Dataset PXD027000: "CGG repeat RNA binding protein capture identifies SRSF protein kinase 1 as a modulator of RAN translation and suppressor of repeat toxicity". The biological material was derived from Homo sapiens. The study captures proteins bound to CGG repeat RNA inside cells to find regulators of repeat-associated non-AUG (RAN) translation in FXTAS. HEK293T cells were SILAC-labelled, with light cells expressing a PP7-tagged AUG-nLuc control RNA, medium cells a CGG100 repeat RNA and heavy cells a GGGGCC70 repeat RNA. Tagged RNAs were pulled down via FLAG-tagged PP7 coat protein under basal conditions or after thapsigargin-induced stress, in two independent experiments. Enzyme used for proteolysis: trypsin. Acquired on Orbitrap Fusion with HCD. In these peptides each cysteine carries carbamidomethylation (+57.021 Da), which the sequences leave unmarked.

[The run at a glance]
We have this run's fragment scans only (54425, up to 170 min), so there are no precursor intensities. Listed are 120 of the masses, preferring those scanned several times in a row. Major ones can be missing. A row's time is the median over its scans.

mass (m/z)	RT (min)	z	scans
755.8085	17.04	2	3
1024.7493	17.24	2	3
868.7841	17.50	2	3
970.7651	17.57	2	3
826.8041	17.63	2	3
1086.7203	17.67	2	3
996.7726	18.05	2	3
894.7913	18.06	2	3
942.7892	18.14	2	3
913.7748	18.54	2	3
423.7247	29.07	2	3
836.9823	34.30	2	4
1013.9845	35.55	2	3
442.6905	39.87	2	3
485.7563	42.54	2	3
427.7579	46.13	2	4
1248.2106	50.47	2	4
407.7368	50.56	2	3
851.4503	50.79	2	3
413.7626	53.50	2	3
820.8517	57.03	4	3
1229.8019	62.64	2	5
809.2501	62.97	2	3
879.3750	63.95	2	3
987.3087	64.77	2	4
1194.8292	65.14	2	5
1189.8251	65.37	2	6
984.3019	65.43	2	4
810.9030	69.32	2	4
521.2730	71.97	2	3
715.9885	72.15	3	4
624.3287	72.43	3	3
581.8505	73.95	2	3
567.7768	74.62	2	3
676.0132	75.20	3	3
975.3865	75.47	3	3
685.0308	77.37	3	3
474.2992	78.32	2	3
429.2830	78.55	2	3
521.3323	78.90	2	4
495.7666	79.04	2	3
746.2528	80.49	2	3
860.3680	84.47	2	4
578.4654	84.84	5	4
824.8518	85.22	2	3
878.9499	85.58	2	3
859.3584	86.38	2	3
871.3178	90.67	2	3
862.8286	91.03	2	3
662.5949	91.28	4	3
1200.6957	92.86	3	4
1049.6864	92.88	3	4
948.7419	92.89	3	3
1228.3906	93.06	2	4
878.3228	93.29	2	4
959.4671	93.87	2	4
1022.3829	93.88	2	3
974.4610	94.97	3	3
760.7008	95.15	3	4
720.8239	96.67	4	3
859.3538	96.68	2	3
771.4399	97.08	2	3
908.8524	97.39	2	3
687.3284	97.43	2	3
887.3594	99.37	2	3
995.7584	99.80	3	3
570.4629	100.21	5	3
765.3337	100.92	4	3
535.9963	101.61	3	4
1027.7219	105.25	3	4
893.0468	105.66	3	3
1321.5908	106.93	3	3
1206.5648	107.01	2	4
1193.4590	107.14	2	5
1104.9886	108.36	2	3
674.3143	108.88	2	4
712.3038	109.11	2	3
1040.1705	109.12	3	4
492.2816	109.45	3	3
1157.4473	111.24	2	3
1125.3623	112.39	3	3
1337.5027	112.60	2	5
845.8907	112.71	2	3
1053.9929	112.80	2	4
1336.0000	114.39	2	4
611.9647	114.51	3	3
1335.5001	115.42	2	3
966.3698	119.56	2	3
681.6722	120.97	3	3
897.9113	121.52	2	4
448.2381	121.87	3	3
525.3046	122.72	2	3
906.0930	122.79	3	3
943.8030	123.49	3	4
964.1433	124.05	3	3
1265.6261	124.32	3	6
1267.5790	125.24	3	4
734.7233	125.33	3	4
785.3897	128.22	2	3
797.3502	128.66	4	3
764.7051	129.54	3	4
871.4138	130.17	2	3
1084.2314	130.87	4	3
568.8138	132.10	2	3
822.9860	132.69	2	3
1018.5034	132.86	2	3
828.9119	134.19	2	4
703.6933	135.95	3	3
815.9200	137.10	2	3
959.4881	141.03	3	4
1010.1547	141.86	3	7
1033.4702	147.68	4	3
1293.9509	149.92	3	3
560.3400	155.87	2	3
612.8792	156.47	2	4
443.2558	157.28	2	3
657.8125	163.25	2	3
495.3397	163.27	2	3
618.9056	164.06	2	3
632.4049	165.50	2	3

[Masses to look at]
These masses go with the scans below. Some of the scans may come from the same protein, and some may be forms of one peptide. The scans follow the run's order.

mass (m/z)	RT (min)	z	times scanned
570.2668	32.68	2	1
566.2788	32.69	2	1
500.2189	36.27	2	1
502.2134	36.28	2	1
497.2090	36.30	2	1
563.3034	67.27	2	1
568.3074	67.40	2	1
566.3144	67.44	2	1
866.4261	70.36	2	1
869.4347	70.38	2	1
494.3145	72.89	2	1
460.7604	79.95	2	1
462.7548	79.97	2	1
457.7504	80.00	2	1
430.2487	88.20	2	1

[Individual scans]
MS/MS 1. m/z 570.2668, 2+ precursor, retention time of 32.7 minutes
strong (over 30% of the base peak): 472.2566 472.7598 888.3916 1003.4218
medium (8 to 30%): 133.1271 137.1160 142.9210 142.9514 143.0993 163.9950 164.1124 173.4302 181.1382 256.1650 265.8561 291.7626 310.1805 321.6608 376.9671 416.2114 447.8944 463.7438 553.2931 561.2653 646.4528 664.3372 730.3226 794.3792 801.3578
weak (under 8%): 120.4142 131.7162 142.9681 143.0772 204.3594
Matches:
#1 K(+8)DSASEEEAR(+10), high, 99%
Fragment annotation: [(256.1650, "y2 +AR(+10)"), (730.3226, "y6"), (801.3578, "y7 +A"), (888.3916, "y8 +S"), (1003.4218, "y9 +D"), (561.2653, "parent-H2O++")]

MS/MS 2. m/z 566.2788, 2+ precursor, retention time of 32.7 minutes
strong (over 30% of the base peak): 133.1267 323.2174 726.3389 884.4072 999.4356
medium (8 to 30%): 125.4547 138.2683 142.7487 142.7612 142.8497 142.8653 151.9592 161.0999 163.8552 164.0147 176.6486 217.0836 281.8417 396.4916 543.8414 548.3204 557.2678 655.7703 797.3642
Matches:
#1 K(+4)DSASEEEAR(+6), fairly high, 90%
Fragment annotation: [(726.3389, "y6"), (797.3642, "y7 +A"), (884.4072, "y8 +S"), (999.4356, "y9 +D"), (557.2678, "parent-H2O++"), (217.0836, "internal SE")]

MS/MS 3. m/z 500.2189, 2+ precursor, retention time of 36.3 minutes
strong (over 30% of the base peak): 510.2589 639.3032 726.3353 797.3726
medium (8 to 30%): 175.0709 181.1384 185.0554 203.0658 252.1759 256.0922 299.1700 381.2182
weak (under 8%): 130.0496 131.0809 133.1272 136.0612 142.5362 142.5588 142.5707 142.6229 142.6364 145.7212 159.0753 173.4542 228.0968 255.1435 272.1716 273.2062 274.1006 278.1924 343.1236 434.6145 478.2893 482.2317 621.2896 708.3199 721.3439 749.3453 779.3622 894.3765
Matches:
#1 DSASEEEAR(+6), high, 99%
Fragment annotation: [(181.1384, "y1 +R(+6)"), (252.1759, "y2 +A"), (381.2182, "y3 +E"), (510.2589, "y4 +E"), (639.3032, "y5 +E"), (726.3353, "y6 +S"), (797.3726, "y7 +A"), (203.0658, "b2 +DS"), (274.1006, "b3 +A"), (621.2896, "y5-H2O"), (708.3199, "y6-H2O"), (779.3622, "y7-H2O"), (185.0554, "b2-H2O"), (256.0922, "b3-H2O"), (343.1236, "b4-H2O"), (175.0709, "a2"), (131.0809, "internal SA-CO"), (159.0753, "internal SA")]

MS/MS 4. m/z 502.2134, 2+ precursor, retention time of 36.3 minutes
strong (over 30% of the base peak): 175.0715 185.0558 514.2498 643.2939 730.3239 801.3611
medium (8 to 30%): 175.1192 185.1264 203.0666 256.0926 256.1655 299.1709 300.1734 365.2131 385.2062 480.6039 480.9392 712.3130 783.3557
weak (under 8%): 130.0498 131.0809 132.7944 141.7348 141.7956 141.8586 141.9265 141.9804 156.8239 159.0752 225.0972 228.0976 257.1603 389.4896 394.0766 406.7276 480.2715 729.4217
Compared with scan 3, this peptide measures about 3.99 Da heavier. Recurring here: that scan's b2. Moved by the same mass: scan 3's y1 to 185.1264, y2 to 256.1655, y3 to 385.2062, y4 to 514.2498, y5 to 643.2939.
Matches:
#1 DSASEEEAR(+10), high, 99%
Fragment annotation: [(185.1264, "y1 +R(+10)"), (256.1655, "y2 +A"), (385.2062, "y3 +E"), (514.2498, "y4 +E"), (643.2939, "y5 +E"), (730.3239, "y6 +S"), (801.3611, "y7 +A"), (203.0666, "b2 +DS"), (712.3130, "y6-H2O"), (783.3557, "y7-H2O"), (185.0558, "b2-H2O"), (256.0926, "b3-H2O"), (175.0715, "a2"), (131.0809, "internal SA-CO"), (159.0752, "internal SA")]

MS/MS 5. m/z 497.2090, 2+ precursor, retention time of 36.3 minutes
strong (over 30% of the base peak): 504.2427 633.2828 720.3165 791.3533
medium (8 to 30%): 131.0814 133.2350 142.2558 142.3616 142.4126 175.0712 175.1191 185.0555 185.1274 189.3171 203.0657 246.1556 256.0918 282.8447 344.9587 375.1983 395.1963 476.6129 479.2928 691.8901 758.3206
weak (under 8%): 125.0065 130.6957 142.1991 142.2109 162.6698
Compared with scan 3, this peptide measures about 6.02 Da lighter. The peaks in common include scan 3's b2. Shifted by that mass: scan 3's y1 to 175.1191, y2 to 246.1556, y3 to 375.1983, y4 to 504.2427, y5 to 633.2828.
Matches:
#1 DSASEEEAR, high, 99%
Fragment annotation: [(175.1191, "y1 +R"), (246.1556, "y2 +A"), (375.1983, "y3 +E"), (504.2427, "y4 +E"), (633.2828, "y5 +E"), (720.3165, "y6 +S"), (791.3533, "y7 +A"), (203.0657, "b2 +DS"), (185.0555, "b2-H2O"), (256.0918, "b3-H2O"), (175.0712, "a2")]

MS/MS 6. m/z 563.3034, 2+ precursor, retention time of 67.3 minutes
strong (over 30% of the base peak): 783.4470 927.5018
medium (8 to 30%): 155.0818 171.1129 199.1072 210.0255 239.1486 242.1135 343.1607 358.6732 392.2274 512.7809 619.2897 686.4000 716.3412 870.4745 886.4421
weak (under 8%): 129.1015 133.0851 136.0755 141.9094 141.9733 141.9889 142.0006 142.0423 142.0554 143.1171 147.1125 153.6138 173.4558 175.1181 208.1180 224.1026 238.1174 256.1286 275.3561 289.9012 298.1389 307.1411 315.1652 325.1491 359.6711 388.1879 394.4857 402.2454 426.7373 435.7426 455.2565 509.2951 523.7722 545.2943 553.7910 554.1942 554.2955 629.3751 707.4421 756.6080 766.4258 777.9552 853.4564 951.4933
Matches:
#1 TPGSPGNLQVR, high, 99%
Fragment annotation: [(175.1181, "y1 +R"), (402.2454, "y3 +QV"), (629.3751, "y5 +NL"), (686.4000, "y6 +G"), (783.4470, "y7 +P"), (392.2274, "y7++"), (870.4745, "y8 +S"), (435.7426, "y8++"), (927.5018, "y9 +G"), (512.7809, "y10++ +P"), (199.1072, "b2 +TP"), (256.1286, "b3 +G"), (343.1607, "b4 +S"), (951.4933, "b10"), (766.4258, "y7-NH3"), (853.4564, "y8-NH3"), (426.7373, "y8-H2O++"), (238.1174, "b3-H2O"), (325.1491, "b4-H2O"), (171.1129, "a2"), (315.1652, "a4"), (554.2955, "parent-H2O++"), (155.0818, "internal PG"), (224.1026, "internal PGS-H2O"), (242.1135, "internal PGS")]

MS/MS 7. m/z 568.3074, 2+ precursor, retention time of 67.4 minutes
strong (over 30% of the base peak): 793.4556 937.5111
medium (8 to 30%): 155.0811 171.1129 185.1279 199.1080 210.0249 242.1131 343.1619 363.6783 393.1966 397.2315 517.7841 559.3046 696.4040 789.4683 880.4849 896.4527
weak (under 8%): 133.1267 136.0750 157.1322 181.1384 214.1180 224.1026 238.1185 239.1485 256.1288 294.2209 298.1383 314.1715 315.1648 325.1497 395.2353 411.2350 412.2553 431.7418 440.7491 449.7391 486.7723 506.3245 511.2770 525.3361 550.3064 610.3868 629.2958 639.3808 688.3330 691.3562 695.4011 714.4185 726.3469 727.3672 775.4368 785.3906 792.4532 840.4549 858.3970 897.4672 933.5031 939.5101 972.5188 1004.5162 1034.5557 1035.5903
Compared with scan 6, the neutral mass is about 10.01 Da heavier. Recurring here: that scan's b2, b3 and b4. Shifted by that mass: scan 6's y1 to 185.1279, y3 to 412.2553, y5 to 639.3808, y6 to 696.4040, y7 to 793.4556.
Matches:
#1 TPGSPGNLQVR(+10), high, 99%
Fragment annotation: [(185.1279, "y1 +R(+10)"), (412.2553, "y3 +QV"), (525.3361, "y4 +L"), (639.3808, "y5 +N"), (696.4040, "y6 +G"), (793.4556, "y7 +P"), (397.2315, "y7++"), (880.4849, "y8 +S"), (440.7491, "y8++"), (937.5111, "y9 +G"), (1034.5557, "y10 +P"), (517.7841, "y10++"), (199.1080, "b2 +TP"), (256.1288, "b3 +G"), (343.1619, "b4 +S"), (431.7418, "y8-H2O++"), (238.1185, "b3-H2O"), (325.1497, "b4-H2O"), (171.1129, "a2"), (315.1648, "a4"), (559.3046, "parent-H2O++"), (155.0811, "internal PG"), (224.1026, "internal PGS-H2O"), (242.1131, "internal PGS")]

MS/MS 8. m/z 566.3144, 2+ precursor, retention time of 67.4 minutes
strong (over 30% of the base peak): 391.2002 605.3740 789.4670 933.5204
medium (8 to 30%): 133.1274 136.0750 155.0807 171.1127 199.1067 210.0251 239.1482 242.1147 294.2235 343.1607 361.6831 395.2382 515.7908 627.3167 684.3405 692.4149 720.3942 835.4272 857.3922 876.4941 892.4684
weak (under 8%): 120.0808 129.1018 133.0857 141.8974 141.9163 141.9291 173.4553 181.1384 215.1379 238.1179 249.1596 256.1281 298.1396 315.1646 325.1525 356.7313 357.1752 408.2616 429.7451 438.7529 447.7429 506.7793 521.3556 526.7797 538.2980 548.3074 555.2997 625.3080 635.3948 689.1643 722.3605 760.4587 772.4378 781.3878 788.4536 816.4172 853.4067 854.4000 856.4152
Against scan 6, this peptide measures about 6.02 Da heavier. Shared peaks include that scan's b2, b3 and b4. Moved by the same mass: scan 6's y1 to 181.1384, y3 to 408.2616, y5 to 635.3948, y6 to 692.4149, y7 to 789.4670.
Matches:
#1 TPGSPGNLQVR(+6), high, 99%
Fragment annotation: [(181.1384, "y1 +R(+6)"), (408.2616, "y3 +QV"), (521.3556, "y4 +L"), (635.3948, "y5 +N"), (692.4149, "y6 +G"), (789.4670, "y7 +P"), (395.2382, "y7++"), (876.4941, "y8 +S"), (438.7529, "y8++"), (933.5204, "y9 +G"), (515.7908, "y10++ +P"), (199.1067, "b2 +TP"), (256.1281, "b3 +G"), (343.1607, "b4 +S"), (772.4378, "y7-NH3"), (429.7451, "y8-H2O++"), (506.7793, "y10-H2O++"), (238.1179, "b3-H2O"), (325.1525, "b4-H2O"), (171.1127, "a2"), (315.1646, "a4"), (155.0807, "internal PG"), (242.1147, "internal PGS")]

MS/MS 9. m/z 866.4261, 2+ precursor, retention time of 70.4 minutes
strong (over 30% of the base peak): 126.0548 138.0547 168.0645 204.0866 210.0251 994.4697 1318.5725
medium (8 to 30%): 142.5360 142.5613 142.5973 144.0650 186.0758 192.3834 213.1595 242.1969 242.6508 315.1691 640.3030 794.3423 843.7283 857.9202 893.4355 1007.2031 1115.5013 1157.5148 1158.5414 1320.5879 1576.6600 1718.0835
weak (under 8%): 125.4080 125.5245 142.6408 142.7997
Matches:
#1 VLAQYYTVTDEHHR, fairly high, 90%
Fragment annotation: [(794.3423, "y6"), (893.4355, "y7 +V"), (994.4697, "y8 +T"), (1157.5148, "y9 +Y"), (1320.5879, "y10 +Y"), (213.1595, "b2 +VL"), (857.9202, "parent-NH3++")]

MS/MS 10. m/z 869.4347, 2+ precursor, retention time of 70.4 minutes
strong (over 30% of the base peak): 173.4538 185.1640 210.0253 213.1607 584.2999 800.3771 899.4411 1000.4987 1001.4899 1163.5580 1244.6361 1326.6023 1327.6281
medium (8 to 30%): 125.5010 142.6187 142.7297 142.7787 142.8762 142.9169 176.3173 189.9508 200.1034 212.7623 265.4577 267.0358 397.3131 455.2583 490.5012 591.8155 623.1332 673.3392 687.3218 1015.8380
Relative to scan 9, this peptide measures about 6.02 Da heavier. Shared peaks include scan 9's b2. Moved by the same mass: scan 9's y6 to 800.3771, y7 to 899.4411, y8 to 1000.4987, y9 to 1163.5580.
Matches:
#1 VLAQYYTVTDEHHR(+6), high, 99%
Fragment annotation: [(455.2583, "y3 +HHR(+6)"), (584.2999, "y4 +E"), (800.3771, "y6 +TD"), (899.4411, "y7 +V"), (1000.4987, "y8 +T"), (1163.5580, "y9 +Y"), (213.1607, "b2 +VL"), (185.1640, "a2"), (200.1034, "internal AQ")]

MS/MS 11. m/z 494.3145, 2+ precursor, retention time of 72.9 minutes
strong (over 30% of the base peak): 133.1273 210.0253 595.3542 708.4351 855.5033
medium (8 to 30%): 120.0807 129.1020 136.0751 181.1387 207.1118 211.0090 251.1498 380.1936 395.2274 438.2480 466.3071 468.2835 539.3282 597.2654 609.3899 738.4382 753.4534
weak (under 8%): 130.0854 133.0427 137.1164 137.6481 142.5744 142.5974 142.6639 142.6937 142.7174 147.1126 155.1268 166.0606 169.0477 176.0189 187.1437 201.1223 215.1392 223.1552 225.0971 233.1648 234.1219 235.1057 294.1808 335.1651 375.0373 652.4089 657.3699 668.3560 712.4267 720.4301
Matches:
#1 K(+4)FLEATLR(+6), high, 99%
Fragment annotation: [(181.1387, "y1 +R(+6)"), (466.3071, "y4 +ATL"), (595.3542, "y5 +E"), (708.4351, "y6 +L"), (855.5033, "y7 +F"), (120.0807, "immonium F")]

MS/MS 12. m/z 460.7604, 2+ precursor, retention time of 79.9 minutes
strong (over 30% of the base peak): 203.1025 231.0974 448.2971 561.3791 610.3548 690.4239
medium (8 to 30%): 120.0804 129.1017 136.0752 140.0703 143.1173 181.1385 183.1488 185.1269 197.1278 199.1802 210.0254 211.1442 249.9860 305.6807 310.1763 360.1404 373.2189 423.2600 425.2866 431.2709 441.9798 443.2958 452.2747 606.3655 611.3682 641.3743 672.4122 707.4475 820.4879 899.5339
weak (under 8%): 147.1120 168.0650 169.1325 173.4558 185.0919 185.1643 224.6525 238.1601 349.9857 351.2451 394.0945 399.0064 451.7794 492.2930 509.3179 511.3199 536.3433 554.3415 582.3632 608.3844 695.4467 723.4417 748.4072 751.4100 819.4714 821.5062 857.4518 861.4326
Matches:
#1 TEELPLGR(+6), high, 99%
Fragment annotation: [(181.1385, "y1 +R(+6)"), (238.1601, "y2 +G"), (351.2451, "y3 +L"), (448.2971, "y4 +P"), (224.6525, "y4++"), (561.3791, "y5 +L"), (690.4239, "y6 +E"), (819.4714, "y7 +E"), (231.0974, "b2 +TE"), (360.1404, "b3 +E"), (431.2709, "y4-NH3"), (672.4122, "y6-H2O"), (203.1025, "a2"), (183.1488, "internal LP-CO"), (211.1442, "internal LP")]

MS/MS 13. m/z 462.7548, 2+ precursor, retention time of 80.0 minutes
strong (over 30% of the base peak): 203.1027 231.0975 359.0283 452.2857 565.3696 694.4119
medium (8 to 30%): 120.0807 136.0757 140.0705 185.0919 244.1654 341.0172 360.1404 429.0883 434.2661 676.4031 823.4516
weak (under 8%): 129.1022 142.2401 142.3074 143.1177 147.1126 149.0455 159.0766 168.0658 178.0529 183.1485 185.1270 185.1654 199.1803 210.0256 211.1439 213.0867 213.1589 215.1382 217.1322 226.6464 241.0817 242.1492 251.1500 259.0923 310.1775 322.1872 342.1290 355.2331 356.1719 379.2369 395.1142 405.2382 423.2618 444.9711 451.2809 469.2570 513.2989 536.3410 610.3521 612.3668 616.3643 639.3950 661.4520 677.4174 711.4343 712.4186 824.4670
Relative to scan 12, this peptide measures about 3.99 Da heavier. The peaks in common include that scan's b2 and b3. Shifted by that mass, divided by the ion's charge: scan 12's y1 to 185.1270, y2 to 242.1492, y3 to 355.2331, y4 to 452.2857, y4++ to 226.6464.
Matches:
#1 TEELPLGR(+10), high, 99%
Fragment annotation: [(185.1270, "y1 +R(+10)"), (242.1492, "y2 +G"), (355.2331, "y3 +L"), (452.2857, "y4 +P"), (226.6464, "y4++"), (565.3696, "y5 +L"), (694.4119, "y6 +E"), (823.4516, "y7 +E"), (231.0975, "b2 +TE"), (360.1404, "b3 +E"), (676.4031, "y6-H2O"), (213.0867, "b2-H2O"), (342.1290, "b3-H2O"), (203.1027, "a2"), (183.1485, "internal LP-CO"), (211.1439, "internal LP"), (241.0817, "internal EE-H2O"), (259.0923, "internal EE")]

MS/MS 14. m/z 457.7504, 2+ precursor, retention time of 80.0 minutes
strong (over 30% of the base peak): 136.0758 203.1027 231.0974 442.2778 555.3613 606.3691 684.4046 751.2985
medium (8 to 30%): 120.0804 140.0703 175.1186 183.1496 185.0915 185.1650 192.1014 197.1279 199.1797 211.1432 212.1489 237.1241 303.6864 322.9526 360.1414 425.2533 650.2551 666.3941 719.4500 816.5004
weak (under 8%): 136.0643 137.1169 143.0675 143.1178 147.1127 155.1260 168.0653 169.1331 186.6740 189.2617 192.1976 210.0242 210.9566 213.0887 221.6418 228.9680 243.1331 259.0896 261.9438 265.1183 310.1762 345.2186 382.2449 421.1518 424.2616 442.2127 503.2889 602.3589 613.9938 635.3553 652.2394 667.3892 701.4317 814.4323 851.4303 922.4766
Relative to scan 12, the neutral mass is about 6.02 Da lighter. The peaks in common include that scan's b2 and b3. Shifted by that mass, divided by the ion's charge: that scan's y1 to 175.1186, y4 to 442.2778, y4++ to 221.6418, y5 to 555.3613, y6 to 684.4046.
Matches:
#1 TEELPLGR, fairly high, 95%
Fragment annotation: [(175.1186, "y1 +R"), (442.2778, "y4 +PLG"), (221.6418, "y4++"), (555.3613, "y5 +L"), (684.4046, "y6 +E"), (231.0974, "b2 +TE"), (360.1414, "b3 +E"), (425.2533, "y4-NH3"), (666.3941, "y6-H2O"), (213.0887, "b2-H2O"), (203.1027, "a2"), (183.1496, "internal LP-CO"), (211.1432, "internal LP"), (243.1331, "internal EL")]

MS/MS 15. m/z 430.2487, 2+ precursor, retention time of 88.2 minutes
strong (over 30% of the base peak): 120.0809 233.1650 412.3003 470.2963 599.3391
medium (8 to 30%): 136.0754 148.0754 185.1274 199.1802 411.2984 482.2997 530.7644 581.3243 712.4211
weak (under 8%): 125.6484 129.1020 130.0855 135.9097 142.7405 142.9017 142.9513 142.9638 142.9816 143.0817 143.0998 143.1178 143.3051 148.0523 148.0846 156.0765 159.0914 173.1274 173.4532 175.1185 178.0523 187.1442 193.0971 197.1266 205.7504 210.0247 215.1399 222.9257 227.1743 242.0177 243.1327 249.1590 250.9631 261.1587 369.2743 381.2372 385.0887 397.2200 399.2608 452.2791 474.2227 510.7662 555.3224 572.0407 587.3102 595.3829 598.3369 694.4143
Matches:
#1 FLEATLR(+10), high, 99%
Fragment annotation: [(185.1274, "y1 +R(+10)"), (399.2608, "y3 +TL"), (470.2963, "y4 +A"), (599.3391, "y5 +E"), (712.4211, "y6 +L"), (261.1587, "b2 +FL"), (581.3243, "y5-H2O"), (694.4143, "y6-H2O"), (233.1650, "a2"), (187.1442, "internal TL-CO"), (197.1266, "internal TL-H2O"), (215.1399, "internal TL"), (243.1327, "internal LE"), (120.0809, "immonium F")]

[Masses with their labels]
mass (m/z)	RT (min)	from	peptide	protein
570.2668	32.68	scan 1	K(+8)DSASEEEAR(+10)	LYAR
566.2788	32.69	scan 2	K(+4)DSASEEEAR(+6)	LYAR
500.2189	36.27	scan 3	DSASEEEAR(+6)	LYAR
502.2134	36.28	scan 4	DSASEEEAR(+10)	LYAR
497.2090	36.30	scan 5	DSASEEEAR	LYAR
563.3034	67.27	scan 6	TPGSPGNLQVR	QPCTL
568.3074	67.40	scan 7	TPGSPGNLQVR(+10)	QPCTL
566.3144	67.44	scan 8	TPGSPGNLQVR(+6)	QPCTL
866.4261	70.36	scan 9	VLAQYYTVTDEHHR	LYAR
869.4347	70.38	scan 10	VLAQYYTVTDEHHR(+6)	LYAR
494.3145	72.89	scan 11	K(+4)FLEATLR(+6)	QPCTL
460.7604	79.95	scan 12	TEELPLGR(+6)	QPCTL
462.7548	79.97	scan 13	TEELPLGR(+10)	QPCTL
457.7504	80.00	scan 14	TEELPLGR	QPCTL
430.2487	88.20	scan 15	FLEATLR(+10)	QPCTL

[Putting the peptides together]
- Scans 1, 2, 3, 4, 5, 9 and 10: 3 peptides of Cell growth-regulating nucleolar protein (LYAR, Q9NX58). These scans cover residues 256-265 and 336-349 of its 379 residues.
- Scans 6, 7, 8, 11, 12, 13, 14 and 15: 4 peptides of Glutaminyl-peptide cyclotransferase-like protein (QPCTL, Q9NXS2). These scans cover residues 59-66 and 106-124 of its 382 residues.